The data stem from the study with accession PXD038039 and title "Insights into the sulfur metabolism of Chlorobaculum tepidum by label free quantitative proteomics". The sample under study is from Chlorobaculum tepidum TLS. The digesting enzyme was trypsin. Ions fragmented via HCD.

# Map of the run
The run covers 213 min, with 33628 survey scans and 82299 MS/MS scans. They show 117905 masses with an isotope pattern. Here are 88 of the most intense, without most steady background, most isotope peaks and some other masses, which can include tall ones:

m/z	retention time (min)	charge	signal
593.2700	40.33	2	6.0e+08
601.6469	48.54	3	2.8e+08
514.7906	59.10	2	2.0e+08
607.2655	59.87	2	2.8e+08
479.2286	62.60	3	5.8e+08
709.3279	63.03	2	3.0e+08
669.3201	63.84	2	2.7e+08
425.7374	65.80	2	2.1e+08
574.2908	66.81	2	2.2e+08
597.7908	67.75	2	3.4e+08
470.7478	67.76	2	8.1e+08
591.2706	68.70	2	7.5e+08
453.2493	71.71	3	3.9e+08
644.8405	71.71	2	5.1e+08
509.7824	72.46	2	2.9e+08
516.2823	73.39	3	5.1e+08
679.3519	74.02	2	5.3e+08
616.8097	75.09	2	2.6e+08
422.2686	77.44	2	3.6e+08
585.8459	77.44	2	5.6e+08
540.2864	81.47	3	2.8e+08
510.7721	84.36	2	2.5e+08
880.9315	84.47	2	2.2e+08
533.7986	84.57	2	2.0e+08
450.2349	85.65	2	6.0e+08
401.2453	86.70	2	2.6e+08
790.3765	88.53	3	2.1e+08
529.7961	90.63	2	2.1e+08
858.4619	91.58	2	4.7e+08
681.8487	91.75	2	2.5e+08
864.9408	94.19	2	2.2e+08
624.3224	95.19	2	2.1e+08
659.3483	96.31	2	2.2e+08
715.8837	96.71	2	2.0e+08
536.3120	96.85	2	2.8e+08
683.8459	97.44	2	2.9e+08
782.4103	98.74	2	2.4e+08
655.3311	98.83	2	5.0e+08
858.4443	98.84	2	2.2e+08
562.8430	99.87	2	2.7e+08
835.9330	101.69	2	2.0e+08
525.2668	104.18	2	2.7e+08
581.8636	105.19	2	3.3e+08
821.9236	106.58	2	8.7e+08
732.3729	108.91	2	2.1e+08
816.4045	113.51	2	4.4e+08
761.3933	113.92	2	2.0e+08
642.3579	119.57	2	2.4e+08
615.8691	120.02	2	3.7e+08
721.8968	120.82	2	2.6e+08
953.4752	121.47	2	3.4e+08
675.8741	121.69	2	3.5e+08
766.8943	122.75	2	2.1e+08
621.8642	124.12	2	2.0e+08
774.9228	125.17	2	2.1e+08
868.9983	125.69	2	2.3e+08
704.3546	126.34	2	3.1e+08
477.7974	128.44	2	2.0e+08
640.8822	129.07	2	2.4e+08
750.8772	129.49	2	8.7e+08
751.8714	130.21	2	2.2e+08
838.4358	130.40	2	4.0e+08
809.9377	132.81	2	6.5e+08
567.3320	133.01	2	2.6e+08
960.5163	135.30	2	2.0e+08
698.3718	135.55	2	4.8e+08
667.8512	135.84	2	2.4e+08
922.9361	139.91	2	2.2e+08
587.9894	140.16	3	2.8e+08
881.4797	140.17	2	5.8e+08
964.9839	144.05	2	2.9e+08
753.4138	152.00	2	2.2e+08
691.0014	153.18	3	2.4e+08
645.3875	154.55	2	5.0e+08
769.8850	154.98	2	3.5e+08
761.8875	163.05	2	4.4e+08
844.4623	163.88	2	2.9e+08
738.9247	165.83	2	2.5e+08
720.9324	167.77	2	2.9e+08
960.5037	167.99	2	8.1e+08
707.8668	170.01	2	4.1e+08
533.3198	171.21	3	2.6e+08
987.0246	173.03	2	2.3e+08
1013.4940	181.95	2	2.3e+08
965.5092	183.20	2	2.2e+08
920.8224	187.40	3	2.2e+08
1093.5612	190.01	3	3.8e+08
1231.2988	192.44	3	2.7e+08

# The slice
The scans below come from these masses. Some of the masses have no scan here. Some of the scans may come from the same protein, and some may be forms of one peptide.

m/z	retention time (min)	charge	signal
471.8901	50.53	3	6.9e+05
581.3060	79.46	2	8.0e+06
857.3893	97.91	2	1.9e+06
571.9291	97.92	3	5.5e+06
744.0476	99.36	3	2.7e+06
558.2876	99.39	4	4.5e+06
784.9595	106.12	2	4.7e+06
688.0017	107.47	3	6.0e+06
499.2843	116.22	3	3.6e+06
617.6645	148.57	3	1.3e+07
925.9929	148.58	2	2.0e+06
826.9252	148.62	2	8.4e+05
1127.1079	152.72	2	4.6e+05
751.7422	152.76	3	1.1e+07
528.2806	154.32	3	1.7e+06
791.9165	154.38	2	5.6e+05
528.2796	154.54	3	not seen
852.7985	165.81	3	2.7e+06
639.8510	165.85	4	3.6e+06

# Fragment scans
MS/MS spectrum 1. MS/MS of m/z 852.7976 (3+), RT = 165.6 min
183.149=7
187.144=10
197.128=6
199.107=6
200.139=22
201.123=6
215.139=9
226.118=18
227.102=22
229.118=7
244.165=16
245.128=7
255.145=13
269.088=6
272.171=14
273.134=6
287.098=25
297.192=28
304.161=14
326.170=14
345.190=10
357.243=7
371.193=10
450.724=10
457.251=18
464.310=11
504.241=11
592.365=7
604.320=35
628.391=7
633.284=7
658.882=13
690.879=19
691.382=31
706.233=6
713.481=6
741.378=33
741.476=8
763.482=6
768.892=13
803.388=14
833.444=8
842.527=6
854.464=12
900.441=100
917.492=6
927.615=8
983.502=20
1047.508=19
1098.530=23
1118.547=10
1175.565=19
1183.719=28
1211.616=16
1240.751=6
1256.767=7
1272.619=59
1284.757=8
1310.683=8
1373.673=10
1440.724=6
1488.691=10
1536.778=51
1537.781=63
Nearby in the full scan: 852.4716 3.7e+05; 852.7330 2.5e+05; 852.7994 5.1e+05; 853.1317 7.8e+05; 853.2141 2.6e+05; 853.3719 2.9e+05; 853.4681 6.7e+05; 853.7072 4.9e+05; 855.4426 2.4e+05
Possible sequences: {"FRKPVITLIDTPGAFPGIEAEER": 0.99}
Source protein: Acetyl-coenzyme A carboxylase carboxyl transferase subunit alpha (accA, Q8KG09)
Labelled peaks:
183.149=7 <unknown>
187.144=10 <unknown>
197.128=6 <unknown>
199.107=6 <unknown>
200.139=22 <unknown>
201.123=6 <unknown>
215.139=9 <unknown>
226.118=18 <PGA internal>
227.102=22 <unknown>
229.118=7 <unknown>
244.165=16 <unknown>
245.128=7 <unknown>
255.145=13 <unknown>
269.088=6 <unknown>
272.171=14 <unknown>
273.134=6 <unknown>
287.098=25 <unknown>
297.192=28 <unknown>
304.161=14 <y2+>
326.170=14 <unknown>
345.190=10 <unknown>
357.243=7 <unknown>
371.193=10 <GIEA internal>
450.724=10 <y8++>
457.251=18 <unknown>
464.310=11 <unknown>
504.241=11 <y4+>
592.365=7 <b10++>
604.320=35 <unknown>
628.391=7 <b5+>
633.284=7 <y5+>
658.882=13 <unknown>
690.879=19 <unknown>
691.382=31 <unknown>
706.233=6 <unknown>
713.481=6 <a6+>
741.378=33 <unknown>
741.476=8 <b6+>
763.482=6 <unknown>
768.892=13 <unknown>
803.388=14 <y7+>
833.444=8 <unknown>
842.527=6 <b7+>
854.464=12 <unknown>
900.441=100 <y8+>
917.492=6 <unknown>
927.615=8 <unknown>
983.502=20 <unknown>
1047.508=19 <y9+>
1098.530=23 <unknown>
1118.547=10 <y10+>
1175.565=19 <y11+>
1183.719=28 <b10+>
1211.616=16 <unknown>
1240.751=6 <unknown>
1256.767=7 <a11+>
1272.619=59 <y12+>
1284.757=8 <b11+>
1310.683=8 <unknown>
1373.673=10 <y13+>
1440.724=6 <unknown>
1488.691=10 <y14+>
1536.778=51 <unknown>
1537.781=63 <unknown>

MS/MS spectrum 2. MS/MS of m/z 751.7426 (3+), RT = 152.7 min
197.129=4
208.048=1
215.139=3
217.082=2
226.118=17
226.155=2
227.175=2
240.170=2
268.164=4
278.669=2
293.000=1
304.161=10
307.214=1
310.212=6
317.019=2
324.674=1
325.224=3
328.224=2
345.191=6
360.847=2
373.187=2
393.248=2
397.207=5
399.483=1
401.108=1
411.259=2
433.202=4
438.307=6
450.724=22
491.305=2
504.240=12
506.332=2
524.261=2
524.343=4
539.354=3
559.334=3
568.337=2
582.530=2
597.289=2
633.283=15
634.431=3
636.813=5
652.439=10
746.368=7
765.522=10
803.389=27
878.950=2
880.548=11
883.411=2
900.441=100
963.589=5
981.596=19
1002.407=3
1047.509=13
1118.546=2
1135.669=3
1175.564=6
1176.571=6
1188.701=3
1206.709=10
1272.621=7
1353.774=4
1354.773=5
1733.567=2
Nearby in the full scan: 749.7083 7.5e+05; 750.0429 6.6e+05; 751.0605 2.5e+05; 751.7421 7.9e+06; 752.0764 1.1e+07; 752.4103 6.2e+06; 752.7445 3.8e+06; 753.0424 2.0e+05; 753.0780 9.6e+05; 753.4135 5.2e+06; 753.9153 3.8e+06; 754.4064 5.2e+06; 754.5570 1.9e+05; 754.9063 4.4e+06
Compared with scan 1, the neutral mass is about 303.16 Da lighter. Shared peaks include that scan's y5+, y7+, y8+, y8++, y9+, y10+, y11+ and y12+. Moved by the same mass: scan 1's b5+ to 325.22 (b3+ here), b6+ to 438.31 (b4+ here), b7+ to 539.35 (b5+ here), b10+ to 880.55 (b8+ here), b11+ to 981.60 (b9+ here).
Possible sequences: {"KPVITLIDTPGAFPGIEAEER": 0.99}
Source protein: Acetyl-coenzyme A carboxylase carboxyl transferase subunit alpha (accA, Q8KG09)
Labelled peaks:
197.129=4 <PV internal>
208.048=1 <unknown>
215.139=3 <IT internal>
217.082=2 <DT internal>
226.118=17 <PGA internal>
226.155=2 <b2+>
227.175=2 <LI internal>
240.170=2 <unknown>
268.164=4 <PGI internal>
278.669=2 <unknown>
293.000=1 <unknown>
304.161=10 <y2+>
307.214=1 <b3-H2O+>
310.212=6 <PVI internal>
317.019=2 <unknown>
324.674=1 <unknown>
325.224=3 <b3+>
328.224=2 <ITL internal>
345.191=6 <unknown>
360.847=2 <unknown>
373.187=2 <PGAF internal>
393.248=2 <unknown>
397.207=5 <PGIE internal>
399.483=1 <unknown>
401.108=1 <unknown>
411.259=2 <PVIT internal>
433.202=4 <y3+>
438.307=6 <b4+>
450.724=22 <y8++>
491.305=2 <b9++>
504.240=12 <y4+>
506.332=2 <unknown>
524.261=2 <y9++>
524.343=4 <PVITL internal>
539.354=3 <b5+>
559.334=3 <b11-H2O++>
568.337=2 <b11++>
582.530=2 <unknown>
597.289=2 <PGIEAE internal>
633.283=15 <y5+>
634.431=3 <b6-H2O+>
636.813=5 <y12++>
652.439=10 <b6+>
746.368=7 <y6+>
765.522=10 <b7+>
803.389=27 <y7+>
878.950=2 <unknown>
880.548=11 <b8+>
883.411=2 <y8-NH3+>
900.441=100 <y8+>
963.589=5 <b9-H2O+>
981.596=19 <b9+>
1002.407=3 <unknown>
1047.509=13 <y9+>
1118.546=2 <y10+>
1135.669=3 <b11+>
1175.564=6 <y11+>
1176.571=6 <y11+ isotope>
1188.701=3 <b12-H2O+>
1206.709=10 <b12+>
1272.621=7 <y12+>
1353.774=4 <b13+>
1354.773=5 <b13+ isotope>
1733.567=2 <unknown>

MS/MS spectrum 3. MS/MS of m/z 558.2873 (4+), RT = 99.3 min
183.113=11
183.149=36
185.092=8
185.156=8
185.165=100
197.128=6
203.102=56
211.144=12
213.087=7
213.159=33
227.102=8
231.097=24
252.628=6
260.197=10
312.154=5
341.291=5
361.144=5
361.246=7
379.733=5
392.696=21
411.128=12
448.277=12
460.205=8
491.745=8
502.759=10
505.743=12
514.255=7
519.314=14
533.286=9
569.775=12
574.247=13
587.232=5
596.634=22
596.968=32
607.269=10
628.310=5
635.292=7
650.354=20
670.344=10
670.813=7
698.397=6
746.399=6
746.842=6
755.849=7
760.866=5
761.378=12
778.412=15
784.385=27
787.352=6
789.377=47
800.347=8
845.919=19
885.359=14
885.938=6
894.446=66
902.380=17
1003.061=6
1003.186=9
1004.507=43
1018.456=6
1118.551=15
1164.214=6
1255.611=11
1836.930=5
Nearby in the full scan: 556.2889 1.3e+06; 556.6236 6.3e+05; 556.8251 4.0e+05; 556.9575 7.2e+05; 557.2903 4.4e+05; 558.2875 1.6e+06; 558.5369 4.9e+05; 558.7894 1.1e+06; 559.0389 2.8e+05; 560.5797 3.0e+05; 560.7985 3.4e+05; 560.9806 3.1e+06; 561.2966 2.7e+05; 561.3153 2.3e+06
Possible sequences: {"IVTEPLGGAHHNPEQMASTLK": 0.99}
Source protein: Acetyl-coenzyme A carboxylase carboxyl transferase subunit alpha (accA, Q8KG09)
Labelled peaks:
183.113=11 <unknown>
183.149=36 <PL-CO internal>
185.092=8 <unknown>
185.156=8 <unknown>
185.165=100 <a2+>
197.128=6 <unknown>
203.102=56 <TE-CO internal>
211.144=12 <PL internal>
213.087=7 <TE-H2O internal>
213.159=33 <b2+>
227.102=8 <EP internal>
231.097=24 <TE internal>
252.628=6 <unknown>
260.197=10 <y2+>
312.154=5 <unknown>
341.291=5 <unknown>
361.144=5 <unknown>
361.246=7 <y3+>
379.733=5 <unknown>
392.696=21 <unknown>
411.128=12 <unknown>
448.277=12 <y4+>
460.205=8 <AHHN internal>
491.745=8 <unknown>
502.759=10 <y9++>
505.743=12 <unknown>
514.255=7 <unknown>
519.314=14 <y5+>
533.286=9 <PLGGAH internal>
569.775=12 <unknown>
574.247=13 <unknown>
587.232=5 <unknown>
596.634=22 <y17+++>
596.968=32 <y17+++ isotope>
607.269=10 <unknown>
628.310=5 <y11++>
635.292=7 <unknown>
650.354=20 <y6+>
670.344=10 <unknown>
670.813=7 <unknown>
698.397=6 <unknown>
746.399=6 <unknown>
746.842=6 <unknown>
755.849=7 <unknown>
760.866=5 <y14++>
761.378=12 <unknown>
778.412=15 <y7+>
784.385=27 <unknown>
787.352=6 <unknown>
789.377=47 <y15++>
800.347=8 <unknown>
845.919=19 <y16++>
885.359=14 <unknown>
885.938=6 <y17-NH3++>
894.446=66 <y17++>
902.380=17 <unknown>
1003.061=6 <unknown>
1003.186=9 <unknown>
1004.507=43 <y9+>
1018.456=6 <unknown>
1118.551=15 <y10+>
1164.214=6 <unknown>
1255.611=11 <y11+>
1836.930=5 <unknown>

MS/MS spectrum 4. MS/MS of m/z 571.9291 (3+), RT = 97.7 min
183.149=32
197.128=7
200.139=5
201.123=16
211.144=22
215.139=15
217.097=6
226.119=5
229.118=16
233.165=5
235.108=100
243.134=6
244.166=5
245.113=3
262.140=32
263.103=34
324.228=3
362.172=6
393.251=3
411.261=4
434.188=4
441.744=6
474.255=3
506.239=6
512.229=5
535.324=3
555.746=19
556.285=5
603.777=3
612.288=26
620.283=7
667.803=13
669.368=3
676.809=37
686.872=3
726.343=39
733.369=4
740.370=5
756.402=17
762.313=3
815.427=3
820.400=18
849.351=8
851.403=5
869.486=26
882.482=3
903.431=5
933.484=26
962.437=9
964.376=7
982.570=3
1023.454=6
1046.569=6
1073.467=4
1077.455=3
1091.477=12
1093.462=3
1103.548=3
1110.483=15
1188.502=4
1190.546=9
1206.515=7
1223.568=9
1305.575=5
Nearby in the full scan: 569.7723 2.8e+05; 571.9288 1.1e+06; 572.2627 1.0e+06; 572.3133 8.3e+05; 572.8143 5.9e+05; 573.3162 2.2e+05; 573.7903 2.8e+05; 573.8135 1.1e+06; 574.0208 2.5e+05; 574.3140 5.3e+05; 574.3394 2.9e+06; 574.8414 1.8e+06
Possible sequences: {"DFVELSGDRNFGDDK": 0.99}
Source protein: Acetyl-coenzyme A carboxylase carboxyl transferase subunit alpha (accA, Q8KG09)
Labelled peaks:
183.149=32 <unknown>
197.128=7 <unknown>
200.139=5 <unknown>
201.123=16 <LS internal>
211.144=22 <unknown>
215.139=15 <EL-CO internal>
217.097=6 <unknown>
226.119=5 <unknown>
229.118=16 <VE internal>
233.165=5 <unknown>
235.108=100 <a2+>
243.134=6 <EL internal>
244.166=5 <unknown>
245.113=3 <y2-NH3+>
262.140=32 <y2+>
263.103=34 <b2+>
324.228=3 <unknown>
362.172=6 <b3+>
393.251=3 <unknown>
411.261=4 <unknown>
434.188=4 <y4+>
441.744=6 <unknown>
474.255=3 <unknown>
506.239=6 <unknown>
512.229=5 <y9++>
535.324=3 <unknown>
555.746=19 <y10++>
556.285=5 <unknown>
603.777=3 <y11-NH3++>
612.288=26 <y11++>
620.283=7 <unknown>
667.803=13 <y12-H2O++>
669.368=3 <unknown>
676.809=37 <y12++>
686.872=3 <unknown>
726.343=39 <y13++>
733.369=4 <unknown>
740.370=5 <unknown>
756.402=17 <unknown>
762.313=3 <unknown>
815.427=3 <unknown>
820.400=18 <unknown>
849.351=8 <unknown>
851.403=5 <y7+>
869.486=26 <unknown>
882.482=3 <unknown>
903.431=5 <unknown>
933.484=26 <unknown>
962.437=9 <unknown>
964.376=7 <unknown>
982.570=3 <unknown>
1023.454=6 <y9+>
1046.569=6 <unknown>
1073.467=4 <unknown>
1077.455=3 <unknown>
1091.477=12 <unknown>
1093.462=3 <y10-NH3+>
1103.548=3 <unknown>
1110.483=15 <y10+>
1188.502=4 <unknown>
1190.546=9 <unknown>
1206.515=7 <unknown>
1223.568=9 <y11+>
1305.575=5 <unknown>

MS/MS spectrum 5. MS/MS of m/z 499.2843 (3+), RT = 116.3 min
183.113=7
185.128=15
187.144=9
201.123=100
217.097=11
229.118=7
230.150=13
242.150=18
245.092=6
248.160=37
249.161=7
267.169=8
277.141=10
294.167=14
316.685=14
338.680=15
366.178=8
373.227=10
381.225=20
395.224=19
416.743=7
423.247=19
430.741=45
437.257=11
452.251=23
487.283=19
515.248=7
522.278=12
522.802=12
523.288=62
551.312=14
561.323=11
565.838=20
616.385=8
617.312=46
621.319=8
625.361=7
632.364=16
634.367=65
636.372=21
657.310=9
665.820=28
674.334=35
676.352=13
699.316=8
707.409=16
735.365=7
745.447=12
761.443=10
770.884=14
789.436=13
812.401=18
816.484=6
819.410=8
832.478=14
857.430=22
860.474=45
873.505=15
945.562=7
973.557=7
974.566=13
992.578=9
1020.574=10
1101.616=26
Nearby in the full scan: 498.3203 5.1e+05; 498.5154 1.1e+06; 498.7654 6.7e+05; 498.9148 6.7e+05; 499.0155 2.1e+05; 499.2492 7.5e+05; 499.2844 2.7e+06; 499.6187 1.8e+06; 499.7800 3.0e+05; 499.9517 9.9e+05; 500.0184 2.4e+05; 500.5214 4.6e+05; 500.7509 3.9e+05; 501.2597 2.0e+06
Possible sequences: {"DLHRPGLAIAGFTK": 0.99}
Source protein: HPr kinase/phosphorylase (hprK, Q8KBZ7)
Labelled peaks:
183.113=7 <unknown>
185.128=15 <LA internal>
187.144=9 <unknown>
201.123=100 <a2+>
217.097=11 <unknown>
229.118=7 <b2+>
230.150=13 <y2-H2O+>
242.150=18 <GLA internal>
245.092=6 <unknown>
248.160=37 <y2+>
249.161=7 <unknown>
267.169=8 <unknown>
277.141=10 <unknown>
294.167=14 <HR internal>
316.685=14 <unknown>
338.680=15 <b6++>
366.178=8 <b3+>
373.227=10 <unknown>
381.225=20 <unknown>
395.224=19 <unknown>
416.743=7 <unknown>
423.247=19 <y12+++>
430.741=45 <b8++>
437.257=11 <unknown>
452.251=23 <y4+>
487.283=19 <b9++>
515.248=7 <unknown>
522.278=12 <b4+>
522.802=12 <b10++>
523.288=62 <y5+>
551.312=14 <b11++>
561.323=11 <unknown>
565.838=20 <y11++>
616.385=8 <unknown>
617.312=46 <unknown>
621.319=8 <unknown>
625.361=7 <y12-H2O++>
632.364=16 <unknown>
634.367=65 <y12++>
636.372=21 <y6+>
657.310=9 <unknown>
665.820=28 <unknown>
674.334=35 <unknown>
676.352=13 <b6+>
699.316=8 <unknown>
707.409=16 <y7+>
735.365=7 <unknown>
745.447=12 <unknown>
761.443=10 <a7+>
770.884=14 <unknown>
789.436=13 <b7+>
812.401=18 <unknown>
816.484=6 <unknown>
819.410=8 <unknown>
832.478=14 <a8+>
857.430=22 <unknown>
860.474=45 <b8+>
873.505=15 <unknown>
945.562=7 <a9+>
973.557=7 <b9+>
974.566=13 <y10+>
992.578=9 <unknown>
1020.574=10 <unknown>
1101.616=26 <b11+>

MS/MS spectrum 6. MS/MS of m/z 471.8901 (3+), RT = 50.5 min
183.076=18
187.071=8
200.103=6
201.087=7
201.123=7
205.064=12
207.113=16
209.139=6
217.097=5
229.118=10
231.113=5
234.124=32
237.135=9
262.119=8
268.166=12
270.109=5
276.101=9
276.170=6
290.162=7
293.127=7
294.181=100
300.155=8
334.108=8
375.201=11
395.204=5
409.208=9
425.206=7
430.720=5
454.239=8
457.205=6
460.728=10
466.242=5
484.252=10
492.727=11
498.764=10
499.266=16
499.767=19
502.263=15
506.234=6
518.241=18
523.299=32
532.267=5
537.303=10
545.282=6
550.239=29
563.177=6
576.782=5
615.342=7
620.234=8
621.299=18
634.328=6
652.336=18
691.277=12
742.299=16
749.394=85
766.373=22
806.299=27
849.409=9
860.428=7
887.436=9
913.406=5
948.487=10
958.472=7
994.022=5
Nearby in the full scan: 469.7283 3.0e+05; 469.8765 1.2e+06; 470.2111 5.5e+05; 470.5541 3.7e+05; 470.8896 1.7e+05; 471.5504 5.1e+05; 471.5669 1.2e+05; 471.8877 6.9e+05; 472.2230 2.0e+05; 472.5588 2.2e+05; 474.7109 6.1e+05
Possible sequences: {"NFGM[+15.9949]AQPEGYRK": 0.90}
Source protein: Acetyl-coenzyme A carboxylase carboxyl transferase subunit alpha (accA, Q8KG09)
Labelled peaks:
183.076=18 <unknown>
187.071=8 <unknown>
200.103=6 <unknown>
201.087=7 <unknown>
201.123=7 <unknown>
205.064=12 <unknown>
207.113=16 <unknown>
209.139=6 <unknown>
217.097=5 <unknown>
229.118=10 <unknown>
231.113=5 <unknown>
234.124=32 <a2+>
237.135=9 <unknown>
262.119=8 <b2+>
268.166=12 <unknown>
270.109=5 <unknown>
276.101=9 <GM[+15.9949]A internal>
276.170=6 <unknown>
290.162=7 <unknown>
293.127=7 <unknown>
294.181=100 <unknown>
300.155=8 <unknown>
334.108=8 <unknown>
375.201=11 <y6++>
395.204=5 <unknown>
409.208=9 <unknown>
425.206=7 <unknown>
430.720=5 <y7-NH3++>
454.239=8 <unknown>
457.205=6 <unknown>
460.728=10 <unknown>
466.242=5 <unknown>
484.252=10 <unknown>
492.727=11 <unknown>
498.764=10 <unknown>
499.266=16 <unknown>
499.767=19 <unknown>
502.263=15 <unknown>
506.234=6 <EGYR internal>
518.241=18 <unknown>
523.299=32 <y4+>
532.267=5 <unknown>
537.303=10 <unknown>
545.282=6 <unknown>
550.239=29 <unknown>
563.177=6 <unknown>
576.782=5 <y10++>
615.342=7 <unknown>
620.234=8 <unknown>
621.299=18 <unknown>
634.328=6 <y5-H2O+>
652.336=18 <y5+>
691.277=12 <unknown>
742.299=16 <unknown>
749.394=85 <y6+>
766.373=22 <unknown>
806.299=27 <unknown>
849.409=9 <unknown>
860.428=7 <y7-NH3+>
887.436=9 <unknown>
913.406=5 <unknown>
948.487=10 <y8+>
958.472=7 <unknown>
994.022=5 <unknown>
Probably co-isolated: EAIDAM[+15.9949]NDKDFK, charge 3, m/z 471.55; its peaks: b2+ 201.09, y2+ 294.18, y3+ 409.21, y4+ 537.30, y6+ 766.37, y7+ 913.41

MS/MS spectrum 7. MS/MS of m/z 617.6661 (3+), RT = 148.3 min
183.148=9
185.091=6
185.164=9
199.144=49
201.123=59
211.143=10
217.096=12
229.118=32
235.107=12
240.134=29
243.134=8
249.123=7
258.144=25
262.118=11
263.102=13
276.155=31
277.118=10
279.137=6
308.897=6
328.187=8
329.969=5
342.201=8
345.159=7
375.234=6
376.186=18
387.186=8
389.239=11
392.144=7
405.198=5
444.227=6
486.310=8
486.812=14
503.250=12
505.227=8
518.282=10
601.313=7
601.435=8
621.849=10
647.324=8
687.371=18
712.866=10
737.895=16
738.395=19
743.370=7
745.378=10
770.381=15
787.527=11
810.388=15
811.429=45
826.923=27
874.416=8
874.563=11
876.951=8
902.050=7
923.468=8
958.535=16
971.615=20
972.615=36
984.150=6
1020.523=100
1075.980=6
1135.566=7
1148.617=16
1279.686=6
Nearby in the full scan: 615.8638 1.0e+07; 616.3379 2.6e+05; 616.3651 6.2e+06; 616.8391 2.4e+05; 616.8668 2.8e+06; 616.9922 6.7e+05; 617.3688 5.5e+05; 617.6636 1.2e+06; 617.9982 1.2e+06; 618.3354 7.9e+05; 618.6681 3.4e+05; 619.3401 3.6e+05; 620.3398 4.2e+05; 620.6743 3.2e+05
Possible sequences: {"VVLDFEKPLYELEEK": 0.99}
Source protein: Acetyl-coenzyme A carboxylase carboxyl transferase subunit alpha (accA, Q8KG09)
Labelled peaks:
183.148=9 <unknown>
185.091=6 <unknown>
185.164=9 <unknown>
199.144=49 <b2+>
201.123=59 <unknown>
211.143=10 <unknown>
217.096=12 <unknown>
229.118=32 <unknown>
235.107=12 <unknown>
240.134=29 <unknown>
243.134=8 <unknown>
249.123=7 <unknown>
258.144=25 <y2-H2O+>
262.118=11 <unknown>
263.102=13 <unknown>
276.155=31 <y2+>
277.118=10 <unknown>
279.137=6 <unknown>
308.897=6 <unknown>
328.187=8 <VLD internal>
329.969=5 <unknown>
342.201=8 <unknown>
345.159=7 <unknown>
375.234=6 <unknown>
376.186=18 <LDF internal>
387.186=8 <y3-H2O+>
389.239=11 <unknown>
392.144=7 <DFE internal>
405.198=5 <y3+>
444.227=6 <unknown>
486.310=8 <unknown>
486.812=14 <unknown>
503.250=12 <PLYE internal>
505.227=8 <LDFE internal>
518.282=10 <y4+>
601.313=7 <unknown>
601.435=8 <unknown>
621.849=10 <unknown>
647.324=8 <y5+>
687.371=18 <unknown>
712.866=10 <y11++>
737.895=16 <unknown>
738.395=19 <unknown>
743.370=7 <unknown>
745.378=10 <PLYELE internal>
770.381=15 <y12++>
787.527=11 <unknown>
810.388=15 <y6+>
811.429=45 <unknown>
826.923=27 <y13++>
874.416=8 <unknown>
874.563=11 <unknown>
876.951=8 <unknown>
902.050=7 <unknown>
923.468=8 <y7+>
958.535=16 <unknown>
971.615=20 <unknown>
972.615=36 <unknown>
984.150=6 <unknown>
1020.523=100 <y8+>
1075.980=6 <unknown>
1135.566=7 <unknown>
1148.617=16 <y9+>
1279.686=6 <unknown>

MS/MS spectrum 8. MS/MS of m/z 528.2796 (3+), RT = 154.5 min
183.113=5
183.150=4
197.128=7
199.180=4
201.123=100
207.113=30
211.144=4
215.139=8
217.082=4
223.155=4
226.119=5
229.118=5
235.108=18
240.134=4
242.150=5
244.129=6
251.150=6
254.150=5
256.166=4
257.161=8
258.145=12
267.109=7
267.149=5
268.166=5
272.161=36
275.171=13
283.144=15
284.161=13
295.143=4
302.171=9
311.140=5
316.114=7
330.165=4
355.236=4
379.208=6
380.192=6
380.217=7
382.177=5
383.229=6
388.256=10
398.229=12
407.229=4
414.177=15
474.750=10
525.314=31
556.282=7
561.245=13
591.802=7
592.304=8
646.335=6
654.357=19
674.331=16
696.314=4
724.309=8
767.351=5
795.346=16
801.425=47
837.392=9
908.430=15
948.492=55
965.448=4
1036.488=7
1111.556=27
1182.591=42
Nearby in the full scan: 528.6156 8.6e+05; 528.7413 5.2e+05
Possible sequences: {"SITVAYFFEHIQK": 0.99}
Source protein: HPr kinase/phosphorylase (hprK, Q8KBZ7)
Labelled peaks:
183.113=5 <b2-H2O+>
183.150=4 <unknown>
197.128=7 <IT-H2O internal>
199.180=4 <unknown>
201.123=100 <b2+>
207.113=30 <AY-CO internal>
211.144=4 <unknown>
215.139=8 <IT internal>
217.082=4 <unknown>
223.155=4 <HI-CO internal>
226.119=5 <unknown>
229.118=5 <unknown>
235.108=18 <AY internal>
240.134=4 <unknown>
242.150=5 <IQ internal>
244.129=6 <unknown>
251.150=6 <HI internal>
254.150=5 <TVA-H2O internal>
256.166=4 <unknown>
257.161=8 <y2-H2O+>
258.145=12 <y2-NH3+>
267.109=7 <EH internal>
267.149=5 <FF-CO internal>
268.166=5 <unknown>
272.161=36 <TVA internal>
275.171=13 <y2+>
283.144=15 <YF-CO internal>
284.161=13 <b3-H2O+>
295.143=4 <FF internal>
302.171=9 <b3+>
311.140=5 <YF internal>
316.114=7 <unknown>
330.165=4 <unknown>
355.236=4 <unknown>
379.208=6 <HIQ internal>
380.192=6 <EHI internal>
380.217=7 <unknown>
382.177=5 <AYF internal>
383.229=6 <b4-H2O+>
388.256=10 <y3+>
398.229=12 <unknown>
407.229=4 <unknown>
414.177=15 <FEH internal>
474.750=10 <y7++>
525.314=31 <y4+>
556.282=7 <y8++>
561.245=13 <FFEH internal>
591.802=7 <y9++>
592.304=8 <y9++ isotope>
646.335=6 <unknown>
654.357=19 <y5+>
674.331=16 <unknown>
696.314=4 <unknown>
724.309=8 <unknown>
767.351=5 <unknown>
795.346=16 <unknown>
801.425=47 <y6+>
837.392=9 <unknown>
908.430=15 <unknown>
948.492=55 <y7+>
965.448=4 <unknown>
1036.488=7 <unknown>
1111.556=27 <y8+>
1182.591=42 <y9+>

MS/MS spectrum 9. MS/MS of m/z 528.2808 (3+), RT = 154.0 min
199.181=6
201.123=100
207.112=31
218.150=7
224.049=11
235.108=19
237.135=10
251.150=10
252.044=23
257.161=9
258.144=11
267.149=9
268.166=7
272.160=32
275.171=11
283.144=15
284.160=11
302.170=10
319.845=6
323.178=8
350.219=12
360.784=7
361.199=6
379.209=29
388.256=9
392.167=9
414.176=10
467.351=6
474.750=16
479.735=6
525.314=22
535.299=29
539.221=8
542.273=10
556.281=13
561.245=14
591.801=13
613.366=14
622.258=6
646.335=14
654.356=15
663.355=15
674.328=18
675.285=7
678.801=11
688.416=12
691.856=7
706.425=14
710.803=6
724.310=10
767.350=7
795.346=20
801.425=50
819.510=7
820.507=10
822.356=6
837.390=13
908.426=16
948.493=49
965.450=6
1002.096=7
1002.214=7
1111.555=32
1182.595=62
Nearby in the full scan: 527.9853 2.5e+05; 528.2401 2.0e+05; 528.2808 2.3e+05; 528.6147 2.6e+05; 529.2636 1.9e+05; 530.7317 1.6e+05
Same precursor as scan 8. The peaks in common include that scan's y5+, y6+, y7+, y7++, y8+, y8++, y9+ and y9++.
Possible sequences: {"SITVAYFFEHIQK": 0.99}
Source protein: HPr kinase/phosphorylase (hprK, Q8KBZ7)
Labelled peaks:
199.181=6 <unknown>
201.123=100 <b2+>
207.112=31 <AY-CO internal>
218.150=7 <unknown>
224.049=11 <unknown>
235.108=19 <AY internal>
237.135=10 <unknown>
251.150=10 <HI internal>
252.044=23 <unknown>
257.161=9 <y2-H2O+>
258.144=11 <y2-NH3+>
267.149=9 <unknown>
268.166=7 <unknown>
272.160=32 <TVA internal>
275.171=11 <y2+>
283.144=15 <unknown>
284.160=11 <b3-H2O+>
302.170=10 <b3+>
319.845=6 <unknown>
323.178=8 <unknown>
350.219=12 <unknown>
360.784=7 <unknown>
361.199=6 <unknown>
379.209=29 <unknown>
388.256=9 <y3+>
392.167=9 <unknown>
414.176=10 <FEH internal>
467.351=6 <unknown>
474.750=16 <y7++>
479.735=6 <unknown>
525.314=22 <y4+>
535.299=29 <unknown>
539.221=8 <unknown>
542.273=10 <unknown>
556.281=13 <y8++>
561.245=14 <FFEH internal>
591.801=13 <y9++>
613.366=14 <unknown>
622.258=6 <unknown>
646.335=14 <unknown>
654.356=15 <y5+>
663.355=15 <unknown>
674.328=18 <unknown>
675.285=7 <unknown>
678.801=11 <unknown>
688.416=12 <unknown>
691.856=7 <y11++>
706.425=14 <unknown>
710.803=6 <unknown>
724.310=10 <unknown>
767.350=7 <unknown>
795.346=20 <unknown>
801.425=50 <y6+>
819.510=7 <unknown>
820.507=10 <unknown>
822.356=6 <unknown>
837.390=13 <unknown>
908.426=16 <unknown>
948.493=49 <y7+>
965.450=6 <unknown>
1002.096=7 <unknown>
1002.214=7 <unknown>
1111.555=32 <y8+>
1182.595=62 <y9+>
Probably co-isolated: VHIIVSGLVQGVGFR, charge 3, m/z 527.65; its peaks: b2+ 237.14, b3+ 350.22, y3+ 379.21, y5+ 535.30, y6+ 663.36, b7+ 706.43, b8+ 819.51

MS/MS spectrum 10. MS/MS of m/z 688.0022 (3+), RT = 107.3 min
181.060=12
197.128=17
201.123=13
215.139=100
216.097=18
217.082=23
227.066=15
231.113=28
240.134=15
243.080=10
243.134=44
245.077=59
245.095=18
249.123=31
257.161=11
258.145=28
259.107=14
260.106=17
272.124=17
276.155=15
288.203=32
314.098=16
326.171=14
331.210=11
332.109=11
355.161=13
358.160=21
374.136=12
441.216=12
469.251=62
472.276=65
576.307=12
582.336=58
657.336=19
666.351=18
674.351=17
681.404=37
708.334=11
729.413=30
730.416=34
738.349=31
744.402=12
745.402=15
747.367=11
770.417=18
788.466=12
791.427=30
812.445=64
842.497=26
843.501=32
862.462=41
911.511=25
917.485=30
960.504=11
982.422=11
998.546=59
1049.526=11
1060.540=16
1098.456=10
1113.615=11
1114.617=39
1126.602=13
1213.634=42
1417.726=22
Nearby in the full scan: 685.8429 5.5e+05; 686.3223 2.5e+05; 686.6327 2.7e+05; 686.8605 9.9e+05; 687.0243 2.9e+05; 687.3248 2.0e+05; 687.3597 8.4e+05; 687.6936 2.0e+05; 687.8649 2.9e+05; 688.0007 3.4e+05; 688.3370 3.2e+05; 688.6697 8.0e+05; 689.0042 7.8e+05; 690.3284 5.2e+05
Possible sequences: {"LEDESAGFSQSVMVIGHQK": 0.99}
Source protein: Acetyl-coenzyme A carboxylase carboxyl transferase subunit alpha (accA, Q8KG09)
Labelled peaks:
181.060=12 <unknown>
197.128=17 <unknown>
201.123=13 <unknown>
215.139=100 <a2+>
216.097=18 <SAG internal>
217.082=23 <unknown>
227.066=15 <unknown>
231.113=28 <unknown>
240.134=15 <unknown>
243.080=10 <unknown>
243.134=44 <b2+>
245.077=59 <unknown>
245.095=18 <unknown>
249.123=31 <unknown>
257.161=11 <y2-H2O+>
258.145=28 <y2-NH3+>
259.107=14 <unknown>
260.106=17 <unknown>
272.124=17 <unknown>
276.155=15 <unknown>
288.203=32 <unknown>
314.098=16 <DES-H2O internal>
326.171=14 <unknown>
331.210=11 <unknown>
332.109=11 <DES internal>
355.161=13 <unknown>
358.160=21 <b3+>
374.136=12 <unknown>
441.216=12 <unknown>
469.251=62 <y4+>
472.276=65 <unknown>
576.307=12 <unknown>
582.336=58 <y5+>
657.336=19 <unknown>
666.351=18 <unknown>
674.351=17 <unknown>
681.404=37 <y6+>
708.334=11 <unknown>
729.413=30 <unknown>
730.416=34 <unknown>
738.349=31 <unknown>
744.402=12 <unknown>
745.402=15 <unknown>
747.367=11 <unknown>
770.417=18 <unknown>
788.466=12 <unknown>
791.427=30 <unknown>
812.445=64 <y7+>
842.497=26 <unknown>
843.501=32 <unknown>
862.462=41 <unknown>
911.511=25 <y8+>
917.485=30 <unknown>
960.504=11 <unknown>
982.422=11 <unknown>
998.546=59 <y9+>
1049.526=11 <unknown>
1060.540=16 <unknown>
1098.456=10 <unknown>
1113.615=11 <unknown>
1114.617=39 <unknown>
1126.602=13 <y10+>
1213.634=42 <y11+>
1417.726=22 <y13+>
Probably co-isolated: MQDGVIGSLPVEK, charge 2, m/z 686.86; its peaks: b2+ 260.11, y2+ 276.16, y4+ 472.28, y7+ 729.41, y8+ 842.50, y11+ 1113.62

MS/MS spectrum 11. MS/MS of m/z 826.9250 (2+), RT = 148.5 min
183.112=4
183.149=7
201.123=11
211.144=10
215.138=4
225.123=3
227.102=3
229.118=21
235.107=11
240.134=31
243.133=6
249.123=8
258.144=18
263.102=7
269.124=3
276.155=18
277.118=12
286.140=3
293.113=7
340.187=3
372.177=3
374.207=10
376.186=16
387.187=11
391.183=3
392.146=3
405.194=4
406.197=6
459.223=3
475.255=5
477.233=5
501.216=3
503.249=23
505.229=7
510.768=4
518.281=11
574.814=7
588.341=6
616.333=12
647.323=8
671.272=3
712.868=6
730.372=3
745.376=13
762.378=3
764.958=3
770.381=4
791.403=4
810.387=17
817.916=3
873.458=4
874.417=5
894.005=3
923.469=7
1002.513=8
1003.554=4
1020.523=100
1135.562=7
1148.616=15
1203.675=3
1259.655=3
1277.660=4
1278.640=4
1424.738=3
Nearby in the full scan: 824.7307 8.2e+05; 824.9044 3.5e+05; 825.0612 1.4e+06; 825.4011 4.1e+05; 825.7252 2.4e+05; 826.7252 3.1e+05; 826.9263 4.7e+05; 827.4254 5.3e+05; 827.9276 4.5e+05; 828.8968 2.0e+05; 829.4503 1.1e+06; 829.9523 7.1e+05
Compared with scan 7, this peptide measures about 198.14 Da lighter. Recurring here: that scan's y4+, y5+, y6+, y7+, y8+, y9+, y11++ and y12++.
Possible sequences: {"LDFEKPLYELEEK": 0.99}
Source protein: Acetyl-coenzyme A carboxylase carboxyl transferase subunit alpha (accA, Q8KG09)
Labelled peaks:
183.112=4 <unknown>
183.149=7 <PL-CO internal>
201.123=11 <a2+>
211.144=10 <PL internal>
215.138=4 <EL-CO internal>
225.123=3 <EL-H2O internal>
227.102=3 <unknown>
229.118=21 <b2+>
235.107=11 <DF-CO internal>
240.134=31 <unknown>
243.133=6 <EL internal>
249.123=8 <FE-CO internal>
258.144=18 <y2-H2O+>
263.102=7 <DF internal>
269.124=3 <unknown>
276.155=18 <y2+>
277.118=12 <FE internal>
286.140=3 <unknown>
293.113=7 <YE internal>
340.187=3 <unknown>
372.177=3 <ELE internal>
374.207=10 <PLY internal>
376.186=16 <b3+>
387.187=11 <y3-H2O+>
391.183=3 <unknown>
392.146=3 <DFE internal>
405.194=4 <y3+>
406.197=6 <LYE internal>
459.223=3 <unknown>
475.255=5 <unknown>
477.233=5 <a4+>
501.216=3 <ELEE internal>
503.249=23 <PLYE internal>
505.229=7 <b4+>
510.768=4 <y8++>
518.281=11 <y4+>
574.814=7 <y9++>
588.341=6 <unknown>
616.333=12 <PLYEL internal>
647.323=8 <y5+>
671.272=3 <unknown>
712.868=6 <y11++>
730.372=3 <b6+>
745.376=13 <PLYELE internal>
762.378=3 <unknown>
764.958=3 <unknown>
770.381=4 <y12++>
791.403=4 <unknown>
810.387=17 <y6+>
817.916=3 <prec-H2O++>
873.458=4 <unknown>
874.417=5 <unknown>
894.005=3 <unknown>
923.469=7 <y7+>
1002.513=8 <y8-H2O+>
1003.554=4 <unknown>
1020.523=100 <y8+>
1135.562=7 <b9+>
1148.616=15 <y9+>
1203.675=3 <unknown>
1259.655=3 <y10-H2O+>
1277.660=4 <y10+>
1278.640=4 <unknown>
1424.738=3 <y11+>

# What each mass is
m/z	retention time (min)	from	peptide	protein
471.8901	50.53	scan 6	NFGM[+15.9949]AQPEGYRK	accA
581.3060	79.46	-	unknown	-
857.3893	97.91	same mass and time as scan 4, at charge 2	DFVELSGDRNFGDDK	accA
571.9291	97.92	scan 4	DFVELSGDRNFGDDK	accA
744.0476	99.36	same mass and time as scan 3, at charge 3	IVTEPLGGAHHNPEQMASTLK	accA
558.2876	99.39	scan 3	IVTEPLGGAHHNPEQMASTLK	accA
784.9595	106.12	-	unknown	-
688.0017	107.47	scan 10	LEDESAGFSQSVMVIGHQK	accA
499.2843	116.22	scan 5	DLHRPGLAIAGFTK	hprK
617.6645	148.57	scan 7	VVLDFEKPLYELEEK	accA
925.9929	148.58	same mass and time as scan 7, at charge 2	VVLDFEKPLYELEEK	accA
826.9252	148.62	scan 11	LDFEKPLYELEEK	accA
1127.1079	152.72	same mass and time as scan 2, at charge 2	KPVITLIDTPGAFPGIEAEER	accA
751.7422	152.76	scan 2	KPVITLIDTPGAFPGIEAEER	accA
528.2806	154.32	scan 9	SITVAYFFEHIQK	hprK
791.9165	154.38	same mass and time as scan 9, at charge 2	SITVAYFFEHIQK	hprK
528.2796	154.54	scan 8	SITVAYFFEHIQK	hprK
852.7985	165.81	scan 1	FRKPVITLIDTPGAFPGIEAEER	accA
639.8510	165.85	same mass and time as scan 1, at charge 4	FRKPVITLIDTPGAFPGIEAEER	accA

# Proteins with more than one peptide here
- Scans 1, 2, 3, 4, 6, 7, 10 and 11: 8 peptides of Acetyl-coenzyme A carboxylase carboxyl transferase subunit alpha (accA, Q8KG09). These scans cover residues 5-19, 91-105, 114-132, 143-154, 165-187 and 279-299 of its 334 residues.
- Scans 5, 8 and 9: 2 peptides of HPr kinase/phosphorylase (hprK, Q8KBZ7). These scans cover residues 12-24 and 47-60 of its 342 residues.